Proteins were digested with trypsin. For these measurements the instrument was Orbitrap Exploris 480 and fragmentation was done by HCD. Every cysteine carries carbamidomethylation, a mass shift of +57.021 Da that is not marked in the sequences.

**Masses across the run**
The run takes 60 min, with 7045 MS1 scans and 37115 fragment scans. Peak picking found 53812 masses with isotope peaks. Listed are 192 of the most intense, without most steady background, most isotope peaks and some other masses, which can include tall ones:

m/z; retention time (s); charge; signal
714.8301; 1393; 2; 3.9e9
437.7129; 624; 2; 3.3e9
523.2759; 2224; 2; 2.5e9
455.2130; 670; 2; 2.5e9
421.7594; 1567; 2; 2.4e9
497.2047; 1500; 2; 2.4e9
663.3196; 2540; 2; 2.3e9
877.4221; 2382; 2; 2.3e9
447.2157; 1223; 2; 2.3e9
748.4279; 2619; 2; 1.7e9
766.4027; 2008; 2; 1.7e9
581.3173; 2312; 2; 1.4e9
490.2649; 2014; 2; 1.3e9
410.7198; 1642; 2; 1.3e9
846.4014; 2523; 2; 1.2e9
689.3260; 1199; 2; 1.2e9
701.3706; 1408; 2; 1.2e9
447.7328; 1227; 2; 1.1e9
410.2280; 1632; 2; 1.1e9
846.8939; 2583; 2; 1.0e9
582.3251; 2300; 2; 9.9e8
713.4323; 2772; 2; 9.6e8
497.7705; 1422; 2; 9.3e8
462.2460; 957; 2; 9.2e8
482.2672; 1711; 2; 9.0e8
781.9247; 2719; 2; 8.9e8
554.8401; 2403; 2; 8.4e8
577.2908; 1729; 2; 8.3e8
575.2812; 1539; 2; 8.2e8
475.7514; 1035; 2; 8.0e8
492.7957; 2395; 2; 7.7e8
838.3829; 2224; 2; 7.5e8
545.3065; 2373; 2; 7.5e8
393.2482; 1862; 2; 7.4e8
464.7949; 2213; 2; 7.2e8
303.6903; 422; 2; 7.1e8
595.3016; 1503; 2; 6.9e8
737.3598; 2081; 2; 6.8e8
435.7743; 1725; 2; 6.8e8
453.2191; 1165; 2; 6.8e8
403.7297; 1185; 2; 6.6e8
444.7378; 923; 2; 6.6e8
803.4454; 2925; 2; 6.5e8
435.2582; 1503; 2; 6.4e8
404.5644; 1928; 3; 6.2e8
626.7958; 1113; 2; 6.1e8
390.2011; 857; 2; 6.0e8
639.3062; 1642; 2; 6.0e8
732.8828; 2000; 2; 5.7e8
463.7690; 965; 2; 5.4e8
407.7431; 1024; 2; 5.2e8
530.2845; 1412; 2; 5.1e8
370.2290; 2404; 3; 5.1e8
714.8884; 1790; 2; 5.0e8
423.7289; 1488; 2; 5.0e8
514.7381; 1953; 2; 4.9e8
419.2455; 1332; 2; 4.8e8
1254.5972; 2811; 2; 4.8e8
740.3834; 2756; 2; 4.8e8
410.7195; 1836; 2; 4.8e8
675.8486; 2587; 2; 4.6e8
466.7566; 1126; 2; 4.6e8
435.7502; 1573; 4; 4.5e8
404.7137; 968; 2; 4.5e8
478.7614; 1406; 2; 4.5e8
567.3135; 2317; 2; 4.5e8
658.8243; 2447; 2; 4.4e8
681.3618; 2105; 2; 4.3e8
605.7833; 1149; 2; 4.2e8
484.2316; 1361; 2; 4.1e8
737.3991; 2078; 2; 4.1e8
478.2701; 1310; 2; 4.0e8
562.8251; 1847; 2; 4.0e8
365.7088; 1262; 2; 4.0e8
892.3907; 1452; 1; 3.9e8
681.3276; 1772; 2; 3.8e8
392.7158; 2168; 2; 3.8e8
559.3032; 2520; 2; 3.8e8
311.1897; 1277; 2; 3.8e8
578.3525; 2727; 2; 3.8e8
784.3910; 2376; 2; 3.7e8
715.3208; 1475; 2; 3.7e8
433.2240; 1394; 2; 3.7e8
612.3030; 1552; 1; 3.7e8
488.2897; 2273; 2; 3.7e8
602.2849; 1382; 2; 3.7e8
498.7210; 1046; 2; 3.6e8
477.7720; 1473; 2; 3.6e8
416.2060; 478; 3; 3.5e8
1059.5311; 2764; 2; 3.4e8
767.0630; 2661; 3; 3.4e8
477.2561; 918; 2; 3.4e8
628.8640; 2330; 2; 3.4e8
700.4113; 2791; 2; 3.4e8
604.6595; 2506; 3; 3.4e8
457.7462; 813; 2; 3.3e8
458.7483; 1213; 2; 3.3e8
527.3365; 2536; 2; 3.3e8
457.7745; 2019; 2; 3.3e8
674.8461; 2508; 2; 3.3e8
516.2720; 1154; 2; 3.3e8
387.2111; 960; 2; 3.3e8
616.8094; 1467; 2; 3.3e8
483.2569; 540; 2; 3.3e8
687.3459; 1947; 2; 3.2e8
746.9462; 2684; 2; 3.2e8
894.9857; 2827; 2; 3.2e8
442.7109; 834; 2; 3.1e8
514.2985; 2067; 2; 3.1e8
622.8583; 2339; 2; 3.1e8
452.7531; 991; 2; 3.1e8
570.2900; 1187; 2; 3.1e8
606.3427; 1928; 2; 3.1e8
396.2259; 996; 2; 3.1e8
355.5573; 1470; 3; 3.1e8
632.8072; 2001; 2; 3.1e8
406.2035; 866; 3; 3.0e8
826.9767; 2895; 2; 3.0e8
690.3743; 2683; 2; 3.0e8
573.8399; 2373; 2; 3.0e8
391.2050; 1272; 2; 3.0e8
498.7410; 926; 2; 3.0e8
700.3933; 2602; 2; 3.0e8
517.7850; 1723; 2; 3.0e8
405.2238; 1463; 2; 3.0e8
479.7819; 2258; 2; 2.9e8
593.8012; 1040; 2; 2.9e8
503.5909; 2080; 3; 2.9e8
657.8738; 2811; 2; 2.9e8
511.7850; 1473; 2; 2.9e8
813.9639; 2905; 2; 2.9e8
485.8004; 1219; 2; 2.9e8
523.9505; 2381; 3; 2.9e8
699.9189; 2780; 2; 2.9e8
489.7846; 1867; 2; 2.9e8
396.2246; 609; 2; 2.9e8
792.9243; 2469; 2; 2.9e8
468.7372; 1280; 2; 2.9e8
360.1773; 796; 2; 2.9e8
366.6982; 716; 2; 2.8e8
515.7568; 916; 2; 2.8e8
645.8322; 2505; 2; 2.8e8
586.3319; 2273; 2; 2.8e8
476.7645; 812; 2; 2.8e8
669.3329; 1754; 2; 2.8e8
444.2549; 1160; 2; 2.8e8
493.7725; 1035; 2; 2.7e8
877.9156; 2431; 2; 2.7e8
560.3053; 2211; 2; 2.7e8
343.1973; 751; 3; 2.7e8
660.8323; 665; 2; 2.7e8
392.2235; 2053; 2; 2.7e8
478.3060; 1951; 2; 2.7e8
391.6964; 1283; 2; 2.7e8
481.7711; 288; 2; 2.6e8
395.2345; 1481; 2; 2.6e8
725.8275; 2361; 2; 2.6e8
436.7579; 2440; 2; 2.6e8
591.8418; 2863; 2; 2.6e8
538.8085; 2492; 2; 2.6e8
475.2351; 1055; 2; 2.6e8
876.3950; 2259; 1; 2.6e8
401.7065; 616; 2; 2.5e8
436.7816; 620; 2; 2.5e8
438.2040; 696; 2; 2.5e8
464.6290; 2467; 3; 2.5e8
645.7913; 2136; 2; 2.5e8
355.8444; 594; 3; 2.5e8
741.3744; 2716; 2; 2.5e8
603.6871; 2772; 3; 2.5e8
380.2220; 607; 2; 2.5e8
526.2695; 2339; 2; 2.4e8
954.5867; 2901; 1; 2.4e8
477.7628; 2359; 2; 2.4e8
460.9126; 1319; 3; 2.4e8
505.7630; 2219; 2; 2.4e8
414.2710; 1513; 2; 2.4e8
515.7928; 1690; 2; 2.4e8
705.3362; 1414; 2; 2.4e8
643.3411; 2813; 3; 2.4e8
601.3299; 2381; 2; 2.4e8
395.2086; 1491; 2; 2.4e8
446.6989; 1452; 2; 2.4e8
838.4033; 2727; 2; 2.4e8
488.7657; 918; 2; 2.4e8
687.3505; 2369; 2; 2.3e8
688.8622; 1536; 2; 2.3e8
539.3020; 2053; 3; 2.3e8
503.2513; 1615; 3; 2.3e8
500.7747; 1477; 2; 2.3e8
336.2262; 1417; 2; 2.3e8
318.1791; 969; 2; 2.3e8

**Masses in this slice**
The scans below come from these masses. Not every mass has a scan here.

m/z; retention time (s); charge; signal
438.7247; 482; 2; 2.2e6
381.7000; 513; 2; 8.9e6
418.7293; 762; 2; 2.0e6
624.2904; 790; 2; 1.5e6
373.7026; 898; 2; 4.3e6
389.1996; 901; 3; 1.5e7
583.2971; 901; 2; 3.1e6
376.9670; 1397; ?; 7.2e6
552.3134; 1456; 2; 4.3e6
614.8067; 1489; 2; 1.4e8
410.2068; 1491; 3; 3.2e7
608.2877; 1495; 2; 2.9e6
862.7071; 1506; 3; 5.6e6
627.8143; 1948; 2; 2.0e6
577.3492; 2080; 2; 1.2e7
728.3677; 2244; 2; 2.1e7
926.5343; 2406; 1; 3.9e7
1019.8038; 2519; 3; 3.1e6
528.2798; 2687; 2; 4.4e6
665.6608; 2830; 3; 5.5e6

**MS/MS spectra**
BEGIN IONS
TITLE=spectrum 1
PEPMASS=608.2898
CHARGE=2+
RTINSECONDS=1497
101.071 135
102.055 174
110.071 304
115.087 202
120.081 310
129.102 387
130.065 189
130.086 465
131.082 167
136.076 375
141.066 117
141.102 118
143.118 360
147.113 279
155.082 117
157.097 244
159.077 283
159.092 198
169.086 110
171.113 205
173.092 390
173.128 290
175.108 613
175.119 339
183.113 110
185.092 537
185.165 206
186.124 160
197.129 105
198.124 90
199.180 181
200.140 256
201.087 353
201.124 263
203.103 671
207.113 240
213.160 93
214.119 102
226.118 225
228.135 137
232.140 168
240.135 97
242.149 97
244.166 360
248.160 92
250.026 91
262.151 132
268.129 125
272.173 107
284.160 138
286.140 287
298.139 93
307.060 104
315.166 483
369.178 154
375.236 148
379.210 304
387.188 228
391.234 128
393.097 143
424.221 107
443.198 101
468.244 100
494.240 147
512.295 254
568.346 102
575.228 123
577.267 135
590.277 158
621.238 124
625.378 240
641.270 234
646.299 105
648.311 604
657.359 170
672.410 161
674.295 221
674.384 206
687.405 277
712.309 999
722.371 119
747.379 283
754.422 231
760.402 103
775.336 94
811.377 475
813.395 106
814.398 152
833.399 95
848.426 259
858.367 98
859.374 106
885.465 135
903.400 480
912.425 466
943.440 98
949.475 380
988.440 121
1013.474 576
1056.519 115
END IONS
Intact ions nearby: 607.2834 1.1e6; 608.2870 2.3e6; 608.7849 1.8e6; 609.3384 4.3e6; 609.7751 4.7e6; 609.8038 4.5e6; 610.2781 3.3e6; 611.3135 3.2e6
Fragment assignments: y1 +R at 175.119; y2 +G at 232.140; y3 +F at 379.210; y4 +D at 494.240; y5 +M[+15.9949] at 641.270; y6 +A at 712.309; y7 +V at 811.377; y8 +T at 912.425; y9 +T at 1013.474; b2 +TT at 203.103; y6-CH4SO at 648.311; y7-CH4SO at 747.379; y8-CH4SO at 848.426; y9-CH4SO at 949.475; b2-H2O at 185.092; b3-H2O at 286.140; b4-H2O at 387.188; a2 at 175.108; F immonium at 120.081
Call: TTTTVAM[+15.9949]DFGR
Probability: 99%

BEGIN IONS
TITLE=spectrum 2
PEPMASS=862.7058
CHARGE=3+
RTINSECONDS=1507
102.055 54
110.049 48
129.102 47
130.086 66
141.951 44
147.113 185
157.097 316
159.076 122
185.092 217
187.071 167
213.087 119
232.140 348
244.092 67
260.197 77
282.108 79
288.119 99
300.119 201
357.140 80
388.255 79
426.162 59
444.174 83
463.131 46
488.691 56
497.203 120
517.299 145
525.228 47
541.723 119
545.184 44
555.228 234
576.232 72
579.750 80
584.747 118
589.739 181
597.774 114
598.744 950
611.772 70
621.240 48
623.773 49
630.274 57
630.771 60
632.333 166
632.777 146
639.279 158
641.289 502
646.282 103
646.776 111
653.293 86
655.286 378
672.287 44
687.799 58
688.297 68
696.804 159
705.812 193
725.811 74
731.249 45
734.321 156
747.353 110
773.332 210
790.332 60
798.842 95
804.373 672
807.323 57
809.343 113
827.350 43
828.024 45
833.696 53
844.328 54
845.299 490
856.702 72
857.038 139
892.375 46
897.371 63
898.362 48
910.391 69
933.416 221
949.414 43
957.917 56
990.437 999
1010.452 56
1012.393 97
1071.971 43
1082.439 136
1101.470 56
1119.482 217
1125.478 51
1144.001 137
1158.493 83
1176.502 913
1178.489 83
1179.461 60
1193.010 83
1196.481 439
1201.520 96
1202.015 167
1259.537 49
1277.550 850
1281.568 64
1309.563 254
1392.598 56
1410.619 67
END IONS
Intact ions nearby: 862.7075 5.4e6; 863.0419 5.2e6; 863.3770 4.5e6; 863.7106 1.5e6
Fragment assignments: y1 +K at 147.113; y2 +I at 260.197; y3 +Q at 388.255; y4 +E at 517.299; y6 +DD at 747.353; y7 +G at 804.373; y8 +E at 933.416; y9 +G at 990.437; y10 +E at 1119.482; y11 +G at 1176.502; y12 +T at 1277.550; y12++ at 639.279; y18++ at 957.917; y20++ +VE at 1071.971; y22++ +GS at 1144.001; y23++ +D at 1201.520; y24+++ +P at 833.696; b2 +SP at 185.092; b3 +D at 300.119; b4 +G at 357.140; b5 +S at 444.174; b7 +VE at 672.287; b8 +H at 809.343; b9 +T at 910.391; b11 +GD at 1082.439; b11++ at 541.723; b12 +N at 1196.481; b12++ at 598.744; b13 +I at 1309.563; b13++ at 655.286; b14 +T at 1410.619; b14++ at 705.812; b15++ +G at 734.321; b16++ +E at 798.842; b17++ +G at 827.350; y1-H2O at 129.102; y1-NH3 at 130.086; y10-H2O at 1101.470; y11-H2O at 1158.493; y11-H2O++ at 579.750; y12-H2O at 1259.537; y12-H2O++ at 630.274; y23-NH3++ at 1193.010; b3-H2O at 282.108; b5-H2O at 426.162; b6-H2O at 525.228; b9-H2O at 892.375; b12-NH3 at 1179.461; b12-H2O++ at 589.739; b13-H2O++ at 646.282; b13-NH3++ at 646.776; b14-H2O at 1392.598; b14-H2O++ at 696.804; b15-NH3++ at 725.811; b16-NH3++ at 790.332; a2 at 157.097; a13 at 1281.568; parent-H2O+++ at 856.702; parent-NH3+++ at 857.038; int(TG) at 159.076; int(GE) at 187.071; int(PD) at 213.087; int(GEG) at 244.092; int(TGE) at 288.119; E immonium at 102.055; y12-H2O++ 13C at 630.771; y23++ 13C at 1202.015
Call: SPDGSVEHTGDNITGEGEGDDEQIK
Probability: 99%

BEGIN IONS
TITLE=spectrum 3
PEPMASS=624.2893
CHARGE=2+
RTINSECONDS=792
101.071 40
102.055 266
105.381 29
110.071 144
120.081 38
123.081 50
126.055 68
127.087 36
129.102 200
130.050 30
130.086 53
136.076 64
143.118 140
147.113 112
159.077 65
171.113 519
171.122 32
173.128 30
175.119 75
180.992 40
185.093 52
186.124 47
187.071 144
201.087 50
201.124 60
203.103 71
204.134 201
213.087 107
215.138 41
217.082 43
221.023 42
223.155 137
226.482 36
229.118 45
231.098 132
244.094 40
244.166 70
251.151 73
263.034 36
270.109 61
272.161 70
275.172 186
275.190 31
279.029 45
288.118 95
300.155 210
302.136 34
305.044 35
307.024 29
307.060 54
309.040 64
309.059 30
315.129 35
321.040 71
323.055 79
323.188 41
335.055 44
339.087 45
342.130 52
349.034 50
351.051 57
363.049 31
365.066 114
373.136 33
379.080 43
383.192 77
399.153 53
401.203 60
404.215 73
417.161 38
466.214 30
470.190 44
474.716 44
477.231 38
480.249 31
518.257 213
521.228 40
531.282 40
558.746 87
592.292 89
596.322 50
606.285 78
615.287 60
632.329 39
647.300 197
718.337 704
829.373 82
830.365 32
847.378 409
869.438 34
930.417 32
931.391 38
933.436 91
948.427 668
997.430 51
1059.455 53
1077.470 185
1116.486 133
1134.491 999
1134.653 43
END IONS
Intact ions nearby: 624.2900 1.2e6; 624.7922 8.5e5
Fragment assignments: y1 +K at 147.113; y2 +G at 204.134; y3 +A at 275.172; y4 +E at 404.215; y5 +N at 518.257; y6 +E at 647.300; y7 +A at 718.337; y8 +E at 847.378; y9 +T at 948.427; y9++ at 474.716; y10 +E at 1077.470; y11 +G at 1134.491; b2 +IG at 171.113; b3 +E at 300.155; b4 +T at 401.203; y1-H2O at 129.102; y1-NH3 at 130.086; y2-H2O at 186.124; y8-H2O at 829.373; y9-H2O at 930.417; y10-H2O at 1059.455; y11-H2O at 1116.486; y11-H2O++ at 558.746; b4-H2O at 383.192; a2 at 143.118; a3 at 272.161; parent-H2O++ at 615.287; int(GE-CO) at 159.077; int(GE) at 187.071; int(EA) at 201.087; int(ET-CO) at 203.103; int(ET-H2O) at 213.087; int(ET) at 231.098; int(EN) at 244.094; int(GET-H2O) at 270.109; int(GET) at 288.118; int(TEA) at 302.136; int(AEN) at 315.129; int(ENE) at 373.136; int(GETE) at 417.161; E immonium at 102.055
Call: IGETEAENEAGK
Probability: 99%

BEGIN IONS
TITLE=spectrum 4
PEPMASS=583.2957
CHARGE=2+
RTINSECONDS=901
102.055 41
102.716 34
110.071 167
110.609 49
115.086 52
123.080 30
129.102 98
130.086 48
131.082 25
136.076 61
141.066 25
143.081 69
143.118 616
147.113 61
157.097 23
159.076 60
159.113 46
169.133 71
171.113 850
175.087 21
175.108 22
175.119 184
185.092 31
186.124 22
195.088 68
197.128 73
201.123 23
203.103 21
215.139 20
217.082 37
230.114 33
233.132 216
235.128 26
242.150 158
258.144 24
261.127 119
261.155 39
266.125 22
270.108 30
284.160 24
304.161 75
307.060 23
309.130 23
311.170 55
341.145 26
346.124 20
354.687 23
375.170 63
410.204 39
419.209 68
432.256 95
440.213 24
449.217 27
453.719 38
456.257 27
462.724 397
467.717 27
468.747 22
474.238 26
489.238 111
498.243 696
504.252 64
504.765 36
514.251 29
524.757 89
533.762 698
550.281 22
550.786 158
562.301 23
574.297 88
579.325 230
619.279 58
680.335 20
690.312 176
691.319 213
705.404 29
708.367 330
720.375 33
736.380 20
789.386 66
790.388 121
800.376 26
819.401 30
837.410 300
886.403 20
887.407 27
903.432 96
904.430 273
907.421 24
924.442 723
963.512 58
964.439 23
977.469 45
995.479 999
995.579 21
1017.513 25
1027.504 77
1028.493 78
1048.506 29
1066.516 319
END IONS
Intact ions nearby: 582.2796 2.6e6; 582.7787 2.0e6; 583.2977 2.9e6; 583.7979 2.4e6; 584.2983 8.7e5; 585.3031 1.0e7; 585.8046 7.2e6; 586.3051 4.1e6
Fragment assignments: y1 +R at 175.119; y2 +E at 304.161; y3 +K at 432.256; y4 +F at 579.325; y5 +E at 708.367; y5++ at 354.687; y6 +E at 837.410; y6++ at 419.209; y7 +S at 924.442; y7++ at 462.724; y8 +A at 995.479; y8++ at 498.243; y9 +A at 1066.516; y9++ at 533.762; b2 +VA at 171.113; b3 +A at 242.150; y4-NH3 at 562.301; y6-H2O at 819.401; y6-H2O++ at 410.204; y7-NH3 at 907.421; y7-H2O++ at 453.719; y8-H2O at 977.469; y8-H2O++ at 489.238; y9-H2O at 1048.506; y9-H2O++ at 524.757; b4-H2O at 311.170; b5-H2O at 440.213; a2 at 143.118; parent-H2O++ at 574.297; int(AA-CO) at 115.086; int(AS-CO) at 131.082; int(AS-H2O) at 141.066; int(AA) at 143.081; int(AS) at 159.076; int(SE) at 217.082; int(AAS) at 230.114; int(KE) at 258.144; int(SEE) at 346.124; E immonium at 102.055
Call: VAASEEFKER
Probability: 99%

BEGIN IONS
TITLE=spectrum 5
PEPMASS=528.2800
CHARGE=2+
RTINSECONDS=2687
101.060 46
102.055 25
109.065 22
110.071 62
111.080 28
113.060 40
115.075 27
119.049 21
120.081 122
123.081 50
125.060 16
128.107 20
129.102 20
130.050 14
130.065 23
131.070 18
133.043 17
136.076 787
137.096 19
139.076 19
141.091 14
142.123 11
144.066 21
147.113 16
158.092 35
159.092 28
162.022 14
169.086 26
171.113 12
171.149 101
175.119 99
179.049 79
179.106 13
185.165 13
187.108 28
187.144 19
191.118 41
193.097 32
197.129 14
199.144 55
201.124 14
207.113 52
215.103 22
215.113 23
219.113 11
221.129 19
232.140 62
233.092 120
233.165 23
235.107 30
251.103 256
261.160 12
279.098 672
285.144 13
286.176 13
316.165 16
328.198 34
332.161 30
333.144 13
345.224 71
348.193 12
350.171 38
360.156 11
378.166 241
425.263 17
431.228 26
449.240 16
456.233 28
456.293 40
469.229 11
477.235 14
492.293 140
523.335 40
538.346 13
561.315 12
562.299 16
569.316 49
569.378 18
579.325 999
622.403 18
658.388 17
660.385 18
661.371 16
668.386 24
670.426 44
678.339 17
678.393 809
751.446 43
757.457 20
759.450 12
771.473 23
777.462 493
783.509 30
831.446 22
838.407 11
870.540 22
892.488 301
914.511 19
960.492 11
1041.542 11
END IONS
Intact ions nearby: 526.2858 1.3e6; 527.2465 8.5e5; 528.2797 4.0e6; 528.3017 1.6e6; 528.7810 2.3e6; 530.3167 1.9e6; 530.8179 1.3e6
Fragment assignments: y1 +R at 175.119; y2 +G at 232.140; y3 +L at 345.224; y4 +F at 492.293; y5 +S at 579.325; y6 +V at 678.393; y7 +V at 777.462; y8 +D at 892.488; b2 +YD at 279.098; b3 +V at 378.166; b4 +V at 477.235; y1-NH3 at 158.092; y2-NH3 at 215.113; y3-NH3 at 328.198; y5-H2O at 561.315; y5-NH3 at 562.299; y6-H2O at 660.385; y6-NH3 at 661.371; y7-H2O at 759.450; b3-H2O at 360.156; a2 at 251.103; a3 at 350.171; a4 at 449.240; int(LG) at 171.113; int(VV-CO) at 171.149; int(VS) at 187.108; int(VV) at 199.144; int(SF-CO) at 207.113; int(DV) at 215.103; int(FL-CO) at 233.165; int(SF) at 235.107; int(FL) at 261.160; int(VVS) at 286.176; int(SFL) at 348.193; F immonium at 120.081; Y immonium at 136.076
Call: YDVVSFLGR
Probability: 99%

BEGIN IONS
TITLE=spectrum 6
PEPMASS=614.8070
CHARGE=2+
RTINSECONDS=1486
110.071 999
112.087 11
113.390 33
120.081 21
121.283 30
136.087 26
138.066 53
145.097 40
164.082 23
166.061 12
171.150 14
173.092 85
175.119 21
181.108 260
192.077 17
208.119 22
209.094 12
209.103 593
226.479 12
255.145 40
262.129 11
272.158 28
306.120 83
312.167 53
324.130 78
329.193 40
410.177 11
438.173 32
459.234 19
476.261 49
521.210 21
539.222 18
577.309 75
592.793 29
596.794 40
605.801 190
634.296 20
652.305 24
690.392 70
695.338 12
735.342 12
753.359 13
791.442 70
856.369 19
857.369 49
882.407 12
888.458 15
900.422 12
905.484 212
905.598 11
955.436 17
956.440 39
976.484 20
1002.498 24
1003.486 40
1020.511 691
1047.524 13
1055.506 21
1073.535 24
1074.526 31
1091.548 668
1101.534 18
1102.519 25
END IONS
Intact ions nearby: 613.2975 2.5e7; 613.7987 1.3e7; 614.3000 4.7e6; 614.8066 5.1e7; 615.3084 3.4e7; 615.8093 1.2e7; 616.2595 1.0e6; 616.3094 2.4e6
Fragment assignments: y1 +R at 175.119; y3 +GP at 329.193; y4 +F at 476.261; y5 +T at 577.309; y6 +L at 690.392; y7 +T at 791.442; y8 +N at 905.484; y9 +D at 1020.511; y10 +A at 1091.548; b2 +HA at 209.103; b3 +D at 324.130; b4 +N at 438.173; b5 +T at 539.222; b6 +L at 652.305; b7 +T at 753.359; b8 +F at 900.422; y2-NH3 at 255.145; y3-NH3 at 312.167; y4-NH3 at 459.234; y8-NH3 at 888.458; y9-H2O at 1002.498; y9-NH3 at 1003.486; y10-H2O at 1073.535; y10-NH3 at 1074.526; b3-H2O at 306.120; b5-H2O at 521.210; b6-H2O at 634.296; b7-H2O at 735.342; b8-H2O at 882.407; a2 at 181.108; a4 at 410.177; parent-H2O++ at 605.801; H immonium at 110.071; R-NH3 immonium at 112.087; F immonium at 120.081
Call: HADNTLTFGPR
Probability: 99%

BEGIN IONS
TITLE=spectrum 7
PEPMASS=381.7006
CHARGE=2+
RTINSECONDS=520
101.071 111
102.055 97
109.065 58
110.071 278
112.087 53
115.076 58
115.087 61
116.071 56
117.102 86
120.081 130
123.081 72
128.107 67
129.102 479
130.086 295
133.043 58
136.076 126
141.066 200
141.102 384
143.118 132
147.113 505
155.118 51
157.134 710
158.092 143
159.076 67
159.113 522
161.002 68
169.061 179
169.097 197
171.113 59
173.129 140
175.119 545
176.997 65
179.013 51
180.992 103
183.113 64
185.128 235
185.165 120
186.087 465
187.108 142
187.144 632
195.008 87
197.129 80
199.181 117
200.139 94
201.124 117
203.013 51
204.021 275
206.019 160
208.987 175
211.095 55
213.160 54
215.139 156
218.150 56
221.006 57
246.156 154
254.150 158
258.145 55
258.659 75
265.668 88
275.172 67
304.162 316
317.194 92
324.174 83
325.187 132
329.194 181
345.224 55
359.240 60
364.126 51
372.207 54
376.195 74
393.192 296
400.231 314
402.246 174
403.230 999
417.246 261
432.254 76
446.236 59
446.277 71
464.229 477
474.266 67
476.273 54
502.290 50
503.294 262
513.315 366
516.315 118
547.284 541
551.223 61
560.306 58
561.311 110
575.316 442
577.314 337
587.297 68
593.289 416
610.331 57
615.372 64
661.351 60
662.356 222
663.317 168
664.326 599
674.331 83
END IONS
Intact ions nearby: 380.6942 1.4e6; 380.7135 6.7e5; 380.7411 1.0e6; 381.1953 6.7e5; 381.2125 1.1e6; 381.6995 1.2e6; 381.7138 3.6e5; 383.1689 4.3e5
Fragment assignments: y1 +R at 175.119; y2 +A at 246.156; y3 +M[+15.9949] at 393.192; y4 +A at 464.229; y5 +L at 577.314; b2 +AN at 186.087; y3-CH4SO at 329.194; y4-CH4SO at 400.231; y5-CH4SO at 513.315; y6-NH3 at 674.331; b2-NH3 at 169.061; a2 at 158.092; R-NH3 immonium at 112.087
Call: ANLAM[+15.9949]AR
Probability: 90%

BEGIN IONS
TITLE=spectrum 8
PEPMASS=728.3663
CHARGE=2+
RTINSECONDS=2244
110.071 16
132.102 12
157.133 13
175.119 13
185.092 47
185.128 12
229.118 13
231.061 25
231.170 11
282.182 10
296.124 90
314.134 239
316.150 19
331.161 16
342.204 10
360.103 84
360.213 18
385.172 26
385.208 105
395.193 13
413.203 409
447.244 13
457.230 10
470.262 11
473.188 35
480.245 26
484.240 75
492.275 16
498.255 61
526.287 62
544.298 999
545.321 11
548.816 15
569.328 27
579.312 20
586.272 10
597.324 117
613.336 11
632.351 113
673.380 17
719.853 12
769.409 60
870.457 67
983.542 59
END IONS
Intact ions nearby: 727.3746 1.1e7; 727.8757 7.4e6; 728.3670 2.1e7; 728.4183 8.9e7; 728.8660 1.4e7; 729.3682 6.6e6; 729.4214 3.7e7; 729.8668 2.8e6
Fragment assignments: y1 +R at 175.119; y5 at 632.351; y6 +H at 769.409; y6++ at 385.208; y7 +T at 870.457; y8 +L at 983.542; y8++ at 492.275; y9++ +I at 548.816; y10++ +E at 613.336; b2 +DD at 231.061; b3 +E at 360.103; b4 +I at 473.188; b5 +L at 586.272; parent-NH3++ at 719.853; H immonium at 110.071
Call: DDEILTHPVFNR
Probability: 99%

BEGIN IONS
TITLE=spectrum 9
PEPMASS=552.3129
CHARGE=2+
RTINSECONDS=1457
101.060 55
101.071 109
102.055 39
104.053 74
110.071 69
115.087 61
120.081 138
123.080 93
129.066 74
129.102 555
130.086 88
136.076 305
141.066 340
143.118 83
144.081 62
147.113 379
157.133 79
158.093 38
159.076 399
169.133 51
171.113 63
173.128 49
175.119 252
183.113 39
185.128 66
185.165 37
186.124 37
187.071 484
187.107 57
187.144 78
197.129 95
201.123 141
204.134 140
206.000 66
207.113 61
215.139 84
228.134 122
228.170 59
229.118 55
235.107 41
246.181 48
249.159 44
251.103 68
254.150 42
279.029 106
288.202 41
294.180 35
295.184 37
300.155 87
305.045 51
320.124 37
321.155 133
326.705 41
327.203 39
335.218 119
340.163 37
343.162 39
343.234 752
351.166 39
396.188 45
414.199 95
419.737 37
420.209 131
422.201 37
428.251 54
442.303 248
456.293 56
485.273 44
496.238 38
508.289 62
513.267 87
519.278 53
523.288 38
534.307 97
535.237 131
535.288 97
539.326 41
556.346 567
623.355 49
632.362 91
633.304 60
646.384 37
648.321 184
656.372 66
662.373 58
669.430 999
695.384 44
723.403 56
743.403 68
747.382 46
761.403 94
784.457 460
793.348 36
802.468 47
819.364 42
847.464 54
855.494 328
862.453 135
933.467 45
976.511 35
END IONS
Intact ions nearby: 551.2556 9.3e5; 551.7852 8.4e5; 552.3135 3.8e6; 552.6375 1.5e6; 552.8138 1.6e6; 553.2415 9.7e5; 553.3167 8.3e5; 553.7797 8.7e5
Fragment assignments: none
Call: no reliable match
A peptide near this m/z would explain some peaks: VKPNQQVTIIDSEGK (3+, m/z 552.64): y1 at 147.113; y2 at 204.134; b2 at 228.170; y4 at 420.209; y5 at 535.237; y6 at 648.321; b6 at 695.384; y7 at 761.403; y8 at 862.453

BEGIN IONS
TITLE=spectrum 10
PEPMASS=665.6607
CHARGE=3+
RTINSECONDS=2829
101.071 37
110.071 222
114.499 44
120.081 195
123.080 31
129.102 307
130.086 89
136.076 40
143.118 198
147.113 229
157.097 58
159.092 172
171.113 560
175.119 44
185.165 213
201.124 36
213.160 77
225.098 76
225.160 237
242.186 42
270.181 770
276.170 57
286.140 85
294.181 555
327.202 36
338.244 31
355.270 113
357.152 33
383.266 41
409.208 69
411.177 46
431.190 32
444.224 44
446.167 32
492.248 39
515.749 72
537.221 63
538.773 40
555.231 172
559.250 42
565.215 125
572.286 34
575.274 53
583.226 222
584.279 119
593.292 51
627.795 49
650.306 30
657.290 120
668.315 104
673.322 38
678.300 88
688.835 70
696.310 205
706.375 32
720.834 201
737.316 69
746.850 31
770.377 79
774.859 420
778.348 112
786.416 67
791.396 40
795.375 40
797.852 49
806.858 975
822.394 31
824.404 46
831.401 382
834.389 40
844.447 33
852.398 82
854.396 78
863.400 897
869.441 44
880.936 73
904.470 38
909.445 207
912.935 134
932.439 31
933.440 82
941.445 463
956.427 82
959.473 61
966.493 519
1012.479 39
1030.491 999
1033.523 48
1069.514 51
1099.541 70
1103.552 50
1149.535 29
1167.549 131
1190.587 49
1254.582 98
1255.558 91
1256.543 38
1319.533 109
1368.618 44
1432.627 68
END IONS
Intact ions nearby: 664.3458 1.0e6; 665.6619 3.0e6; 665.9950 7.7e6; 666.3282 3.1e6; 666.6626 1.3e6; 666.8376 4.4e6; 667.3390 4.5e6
Fragment assignments: y1 +K at 147.113; y2 +F at 294.181; y3 +D at 409.208; y5 +TM[+15.9949] at 657.290; y6 +L at 770.377; y7 +Y at 933.440; y8 +P at 1030.491; y8++ at 515.749; y9 +H at 1167.549; y9++ at 584.279; y10 +S at 1254.582; y10++ at 627.795; y11++ +W at 720.834; y12++ +D at 778.348; y13++ +G at 806.858; y14++ +L at 863.400; y15++ +V at 912.935; y16++ +G at 941.445; b2 +LG at 171.113; b3 +V at 270.181; b4 +L at 383.266; y1-H2O at 129.102; y1-NH3 at 130.086; y2-H2O at 276.170; y4-CH4SO at 492.248; y5-CH4SO at 593.292; y6-CH4SO at 706.375; y7-CH4SO at 869.441; y8-CH4SO at 966.493; y8-H2O at 1012.479; y9-CH4SO at 1103.552; y9-H2O at 1149.535; y9-H2O++ at 575.274; y10-CH4SO at 1190.587; y11-CH4SO++ at 688.835; y13-CH4SO++ at 774.859; y13-H2O++ at 797.852; y14-CH4SO++ at 831.401; y14-H2O++ at 854.396; y15-CH4SO++ at 880.936; y16-CH4SO++ at 909.445; y16-H2O++ at 932.439; a2 at 143.118; a3 at 242.186; a4 at 355.270; int(GV) at 157.097; int(VL-CO) at 185.165; int(VL) at 213.160; int(SH) at 225.098; int(LGD) at 286.140; int(GVLG) at 327.202; int(WSH) at 411.177; int(GDWS) at 446.167; int(PYLTM[+15.9949]D) at 737.316; H immonium at 110.071; F immonium at 120.081; Y immonium at 136.076; W immonium at 159.092
Call: LGVLGDWSHPYLTM[+15.9949]DFK
Probability: 99%

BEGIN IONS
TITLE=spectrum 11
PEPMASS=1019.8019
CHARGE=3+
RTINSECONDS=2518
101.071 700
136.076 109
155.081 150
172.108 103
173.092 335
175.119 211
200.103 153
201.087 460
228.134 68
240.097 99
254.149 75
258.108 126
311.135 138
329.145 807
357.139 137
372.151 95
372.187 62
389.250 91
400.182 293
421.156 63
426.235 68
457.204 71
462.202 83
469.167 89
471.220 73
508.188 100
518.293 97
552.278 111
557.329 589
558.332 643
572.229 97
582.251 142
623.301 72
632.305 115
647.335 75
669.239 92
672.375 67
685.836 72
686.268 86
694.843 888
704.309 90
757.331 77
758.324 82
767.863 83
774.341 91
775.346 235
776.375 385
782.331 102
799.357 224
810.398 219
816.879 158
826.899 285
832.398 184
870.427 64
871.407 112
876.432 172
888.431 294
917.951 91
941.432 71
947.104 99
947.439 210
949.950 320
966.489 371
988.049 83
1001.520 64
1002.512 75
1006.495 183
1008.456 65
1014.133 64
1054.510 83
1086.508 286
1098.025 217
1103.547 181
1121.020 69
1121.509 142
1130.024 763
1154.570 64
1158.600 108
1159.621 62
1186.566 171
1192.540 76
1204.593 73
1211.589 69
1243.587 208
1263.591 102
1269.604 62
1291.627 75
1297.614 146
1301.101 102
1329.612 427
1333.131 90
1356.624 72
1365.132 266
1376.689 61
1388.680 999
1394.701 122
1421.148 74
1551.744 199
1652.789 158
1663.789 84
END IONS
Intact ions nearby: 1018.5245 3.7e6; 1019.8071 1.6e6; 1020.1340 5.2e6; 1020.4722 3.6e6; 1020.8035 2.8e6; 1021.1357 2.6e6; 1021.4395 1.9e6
Fragment assignments: y1 +R at 175.119; y3 +TI at 389.250; y4 +E at 518.293; y5 +E at 647.335; y6 +Y at 810.398; y8 +GV at 966.489; y9 +H at 1103.547; y9++ at 552.278; y10 +T at 1204.593; y11 +S at 1291.627; y12 +P at 1388.680; y12++ at 694.843; y13 +Y at 1551.744; y13++ at 776.375; y14 +T at 1652.789; y14++ at 826.899; y15++ +V at 876.432; y16++ +M[+15.9949] at 949.950; y17++ +I at 1006.495; y18++ +C at 1086.508; y19++ +S at 1130.024; y20++ +L at 1186.566; y21++ +N at 1243.587; y22++ +D at 1301.101; y23++ +G at 1329.612; y24++ +A at 1365.132; b2 +AE at 201.087; b3 +Q at 329.145; b4 +A at 400.182; b5 +G at 457.204; b6 +D at 572.229; b7 +N at 686.268; b8 +L at 799.357; y12-H2O++ at 685.836; y13-NH3++ at 767.863; y16-CH4SO++ at 917.951; y16-NH3++ at 941.432; y18-CH4SO++ at 1054.510; y19-CH4SO++ at 1098.025; y19-H2O++ at 1121.020; y19-NH3++ at 1121.509; y20-CH4SO++ at 1154.570; y21-CH4SO++ at 1211.589; y23-CH4SO++ at 1297.614; y24-CH4SO++ at 1333.131; y24-NH3++ at 1356.624; b3-H2O at 311.135; b8-NH3 at 782.331; a2 at 173.092; a4 at 372.187; parent-NH3+++ at 1014.133; int(QA-CO) at 172.108; int(QA) at 200.103; int(NL) at 228.134; int(EQ-H2O) at 240.097; int(EQ) at 258.108; int(QAGD) at 372.151; int(CIM[+15.9949]) at 421.156; int(SCIM[+15.9949]) at 508.188; Q immonium at 101.071; Y immonium at 136.076
Call: AEQAGDNLSCIM[+15.9949]VTYPSTHGVYEETIR
Probability: 99%

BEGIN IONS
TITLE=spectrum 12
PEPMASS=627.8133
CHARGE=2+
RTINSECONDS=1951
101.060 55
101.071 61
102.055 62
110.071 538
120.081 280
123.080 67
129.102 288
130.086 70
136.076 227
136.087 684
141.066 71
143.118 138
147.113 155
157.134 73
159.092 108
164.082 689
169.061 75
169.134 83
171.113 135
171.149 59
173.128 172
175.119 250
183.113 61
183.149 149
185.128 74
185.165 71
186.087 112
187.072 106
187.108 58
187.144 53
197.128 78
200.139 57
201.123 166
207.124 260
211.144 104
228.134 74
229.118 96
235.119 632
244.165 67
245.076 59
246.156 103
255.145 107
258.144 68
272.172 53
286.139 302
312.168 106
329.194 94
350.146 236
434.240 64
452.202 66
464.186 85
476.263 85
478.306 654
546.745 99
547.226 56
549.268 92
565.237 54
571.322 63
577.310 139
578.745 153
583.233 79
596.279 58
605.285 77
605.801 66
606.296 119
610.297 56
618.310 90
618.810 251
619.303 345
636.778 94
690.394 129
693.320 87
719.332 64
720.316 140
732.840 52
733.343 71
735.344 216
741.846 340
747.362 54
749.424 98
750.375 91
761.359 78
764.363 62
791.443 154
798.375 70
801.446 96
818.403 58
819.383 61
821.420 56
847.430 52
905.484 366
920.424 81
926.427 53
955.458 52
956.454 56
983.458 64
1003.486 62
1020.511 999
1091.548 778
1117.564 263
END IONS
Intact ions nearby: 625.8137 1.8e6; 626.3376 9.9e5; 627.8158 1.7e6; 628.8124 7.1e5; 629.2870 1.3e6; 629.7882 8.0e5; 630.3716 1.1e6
Against scan 6, the neutral mass is about 26.01 Da heavier. Recurring here: scan 6's y3, y4, y5, y6, y7, y8, y9 and y10. Moved by the same mass: scan 6's b2 to 235.119, b3 to 350.146, b4 to 464.186, b5 to 565.237.
Fragment assignments: y1 +R at 175.119; y2 +P at 272.172; y3 +G at 329.194; y4 +F at 476.263; y5 +T at 577.310; y6 +L at 690.394; y7 +T at 791.443; y8 +N at 905.484; y9 +D at 1020.511; y10 +A at 1091.548; b1 +[+26.0157]-H at 164.082; b2 +A at 235.119; b3 +D at 350.146; b4 +N at 464.186; b5 +T at 565.237; b9 at 983.458; y2-NH3 at 255.145; y3-NH3 at 312.168; y9-NH3 at 1003.486; b5-H2O at 547.226; b7-H2O at 761.359; a1 at 136.087; a2 at 207.124; a9 at 955.458; parent-H2O++ at 618.810; parent-NH3++ at 619.303; int(AD) at 187.072; H immonium at 110.071; F immonium at 120.081; a9 13C at 956.454
Call: [+26.0157]-HADNTLTFGPR
Probability: 85%
Other possibilities: another sequence or form (confidence 15%)

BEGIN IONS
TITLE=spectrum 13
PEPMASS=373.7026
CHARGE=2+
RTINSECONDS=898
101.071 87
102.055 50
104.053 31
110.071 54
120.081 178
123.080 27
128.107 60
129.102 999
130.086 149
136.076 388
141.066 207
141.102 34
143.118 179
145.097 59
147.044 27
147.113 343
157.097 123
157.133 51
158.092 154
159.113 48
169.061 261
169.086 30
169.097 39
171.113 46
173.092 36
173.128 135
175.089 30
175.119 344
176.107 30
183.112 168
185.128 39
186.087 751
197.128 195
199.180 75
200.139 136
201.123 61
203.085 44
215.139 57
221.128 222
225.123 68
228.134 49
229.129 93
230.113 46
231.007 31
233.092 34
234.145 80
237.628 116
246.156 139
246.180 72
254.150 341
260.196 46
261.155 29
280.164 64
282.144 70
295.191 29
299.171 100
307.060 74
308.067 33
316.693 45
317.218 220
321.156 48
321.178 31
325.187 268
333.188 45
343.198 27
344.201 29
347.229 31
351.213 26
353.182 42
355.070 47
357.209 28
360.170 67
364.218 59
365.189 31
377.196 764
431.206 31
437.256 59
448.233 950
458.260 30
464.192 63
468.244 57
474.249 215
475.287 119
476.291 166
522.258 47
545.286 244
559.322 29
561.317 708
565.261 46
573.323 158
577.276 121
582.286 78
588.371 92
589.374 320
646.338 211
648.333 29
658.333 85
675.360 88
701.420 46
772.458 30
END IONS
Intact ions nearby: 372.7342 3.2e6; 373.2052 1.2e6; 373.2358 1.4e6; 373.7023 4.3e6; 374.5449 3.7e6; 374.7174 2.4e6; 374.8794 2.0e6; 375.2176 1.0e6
Against scan 7, this peptide measures about 16.00 Da lighter. Shared peaks include scan 7's b2, y1 and y2. Shifted by that mass: scan 7's y3 to 377.196, y4 to 448.233, y5 to 561.317.
Fragment assignments: y1 +R at 175.119; y2 +A at 246.156; y3 +M at 377.196; y4 +A at 448.233; y5 +L at 561.317; y6 +N at 675.360; b2 +AN at 186.087; b3 +L at 299.171; y2-NH3 at 229.129; y3-NH3 at 360.170; y4-NH3 at 431.206; y6-NH3 at 658.333; b2-NH3 at 169.061; b3-NH3 at 282.144; b4-NH3 at 353.182; a2 at 158.092; parent-NH3++ at 365.189; M immonium at 104.053
Call: ANLAMAR
Probability: 99%
Likely interfering peptide: TFTAKPETVK (3+, m/z 374.54): y1 at 147.113; y2 at 246.180; y3 at 347.229; y5 at 573.323; y6 at 701.420; y7 at 772.458

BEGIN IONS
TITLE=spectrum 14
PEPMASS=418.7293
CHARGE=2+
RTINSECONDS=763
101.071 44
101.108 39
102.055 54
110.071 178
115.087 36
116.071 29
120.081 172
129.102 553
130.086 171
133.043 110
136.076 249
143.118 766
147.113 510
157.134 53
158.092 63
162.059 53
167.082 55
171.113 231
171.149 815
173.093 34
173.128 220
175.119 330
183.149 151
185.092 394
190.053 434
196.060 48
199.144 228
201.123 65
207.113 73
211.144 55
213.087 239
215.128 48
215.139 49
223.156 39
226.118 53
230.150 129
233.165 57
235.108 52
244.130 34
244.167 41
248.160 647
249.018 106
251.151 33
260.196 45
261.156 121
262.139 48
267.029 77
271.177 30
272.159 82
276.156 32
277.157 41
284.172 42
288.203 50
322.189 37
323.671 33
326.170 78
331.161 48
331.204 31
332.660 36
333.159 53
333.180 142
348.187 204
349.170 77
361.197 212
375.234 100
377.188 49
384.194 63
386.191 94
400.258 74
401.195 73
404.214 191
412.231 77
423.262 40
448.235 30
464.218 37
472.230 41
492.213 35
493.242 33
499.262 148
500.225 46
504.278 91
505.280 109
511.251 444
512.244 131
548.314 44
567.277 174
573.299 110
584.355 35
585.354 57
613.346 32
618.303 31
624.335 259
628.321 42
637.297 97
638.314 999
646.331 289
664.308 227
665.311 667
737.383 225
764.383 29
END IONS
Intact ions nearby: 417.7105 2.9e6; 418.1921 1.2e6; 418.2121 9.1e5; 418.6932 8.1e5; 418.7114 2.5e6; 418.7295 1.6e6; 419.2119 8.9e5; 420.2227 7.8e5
Fragment assignments: y1 +K at 147.113; y2 +E at 276.156; y3 +G at 333.180; y4 +A at 404.214; y5 +Y at 567.277; y6 +A at 638.314; y7 +V at 737.383; b2 +VV at 199.144; b5 +AYA at 504.278; y1-H2O at 129.102; y1-NH3 at 130.086; a2 at 171.149; K immonium at 101.108; E immonium at 102.055; Y immonium at 136.076
Call: VVAYAGEK
Probability: 99%

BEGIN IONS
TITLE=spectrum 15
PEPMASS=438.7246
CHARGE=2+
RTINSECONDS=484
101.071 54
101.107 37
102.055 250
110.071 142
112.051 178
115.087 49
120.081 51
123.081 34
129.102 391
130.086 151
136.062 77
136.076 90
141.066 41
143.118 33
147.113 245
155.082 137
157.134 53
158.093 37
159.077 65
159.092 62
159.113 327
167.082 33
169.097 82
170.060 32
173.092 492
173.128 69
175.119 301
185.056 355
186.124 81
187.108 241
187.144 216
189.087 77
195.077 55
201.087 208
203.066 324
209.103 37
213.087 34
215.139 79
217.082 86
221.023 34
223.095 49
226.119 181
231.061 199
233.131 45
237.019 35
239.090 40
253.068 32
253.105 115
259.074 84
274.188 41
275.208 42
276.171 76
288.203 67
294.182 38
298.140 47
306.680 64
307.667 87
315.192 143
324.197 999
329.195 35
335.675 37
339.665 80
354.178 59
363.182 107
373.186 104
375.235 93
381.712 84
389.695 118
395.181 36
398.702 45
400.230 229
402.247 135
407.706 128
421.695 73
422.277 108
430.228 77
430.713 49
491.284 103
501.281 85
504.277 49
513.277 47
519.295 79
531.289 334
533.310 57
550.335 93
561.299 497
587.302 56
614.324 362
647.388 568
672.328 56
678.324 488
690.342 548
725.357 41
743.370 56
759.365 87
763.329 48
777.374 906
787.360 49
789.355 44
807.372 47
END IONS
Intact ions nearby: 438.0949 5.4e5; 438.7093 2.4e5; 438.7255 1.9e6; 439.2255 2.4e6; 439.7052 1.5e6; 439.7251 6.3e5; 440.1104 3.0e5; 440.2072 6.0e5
Fragment assignments: y1 +R at 175.119; y2 +V at 274.188; y3 +T at 375.235; y4 +Q[+0.9840] at 504.277; y5 +G at 561.299; y6 +E at 690.342; y7 +S at 777.374; b2 +VS at 187.108; y1-NH3 at 158.093; y6-H2O at 672.328; y7-H2O at 759.365; b2-H2O at 169.097; b3-H2O at 298.140; a2 at 159.113; E immonium at 102.055
Call: VSEGQ[+0.9840]TVR
Probability: 99%

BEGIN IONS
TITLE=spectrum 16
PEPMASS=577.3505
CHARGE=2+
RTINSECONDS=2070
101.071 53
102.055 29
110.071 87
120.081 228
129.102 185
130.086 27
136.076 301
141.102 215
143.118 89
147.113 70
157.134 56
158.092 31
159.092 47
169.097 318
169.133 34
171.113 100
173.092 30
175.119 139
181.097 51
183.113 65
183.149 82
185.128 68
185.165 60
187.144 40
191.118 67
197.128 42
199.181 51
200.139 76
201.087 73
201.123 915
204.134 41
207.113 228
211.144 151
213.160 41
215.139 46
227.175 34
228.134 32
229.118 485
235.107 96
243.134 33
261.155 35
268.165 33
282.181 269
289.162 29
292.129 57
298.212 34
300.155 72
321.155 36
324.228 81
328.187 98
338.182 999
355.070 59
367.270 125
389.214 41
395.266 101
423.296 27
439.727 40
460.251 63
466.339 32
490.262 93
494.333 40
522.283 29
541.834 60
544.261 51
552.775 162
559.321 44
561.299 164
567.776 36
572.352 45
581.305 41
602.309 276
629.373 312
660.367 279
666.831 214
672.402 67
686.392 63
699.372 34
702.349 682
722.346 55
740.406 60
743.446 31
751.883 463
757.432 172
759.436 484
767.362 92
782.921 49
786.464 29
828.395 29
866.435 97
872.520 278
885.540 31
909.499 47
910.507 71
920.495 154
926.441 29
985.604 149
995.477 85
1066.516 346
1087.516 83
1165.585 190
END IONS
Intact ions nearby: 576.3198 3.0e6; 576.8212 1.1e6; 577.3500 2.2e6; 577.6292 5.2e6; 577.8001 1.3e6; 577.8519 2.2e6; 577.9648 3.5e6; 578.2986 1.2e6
Fragment assignments: y1 +K at 147.113; y2 +G at 204.134; y3 +G at 261.155; y4 +Q at 389.214; y5 +T at 490.262; y6 +A at 561.299; y7 +V at 660.367; y8 +V at 759.436; y9 +I at 872.520; y10 +L at 985.604; y11++ +P at 541.834; b2 +AP at 169.097; b3 +L at 282.181; b4 +I at 395.266; b5 +V at 494.333; y1-H2O at 129.102; y1-NH3 at 130.086; a2 at 141.102; a4 at 367.270; a5 at 466.339; int(PLI) at 324.228; int(PLIV) at 423.296; Q immonium at 101.071
Call: APLIVVATQGGK
Probability: 99%

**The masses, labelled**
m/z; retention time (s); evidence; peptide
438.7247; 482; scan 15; VSEGQ[+0.9840]TVR
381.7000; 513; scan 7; ANLAM[+15.9949]AR
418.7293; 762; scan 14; VVAYAGEK
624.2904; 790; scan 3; IGETEAENEAGK
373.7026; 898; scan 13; ANLAMAR
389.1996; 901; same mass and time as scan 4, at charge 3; VAASEEFKER
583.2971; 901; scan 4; VAASEEFKER
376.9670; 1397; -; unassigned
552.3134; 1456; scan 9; unassigned
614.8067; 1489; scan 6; HADNTLTFGPR
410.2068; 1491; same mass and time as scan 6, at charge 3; HADNTLTFGPR
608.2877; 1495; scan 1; TTTTVAM[+15.9949]DFGR
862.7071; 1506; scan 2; SPDGSVEHTGDNITGEGEGDDEQIK
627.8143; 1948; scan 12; [+26.0157]-HADNTLTFGPR
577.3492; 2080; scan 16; APLIVVATQGGK
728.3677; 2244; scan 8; DDEILTHPVFNR
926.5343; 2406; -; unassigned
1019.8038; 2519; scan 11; AEQAGDNLSCIM[+15.9949]VTYPSTHGVYEETIR
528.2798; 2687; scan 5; YDVVSFLGR
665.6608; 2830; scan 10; LGVLGDWSHPYLTM[+15.9949]DFK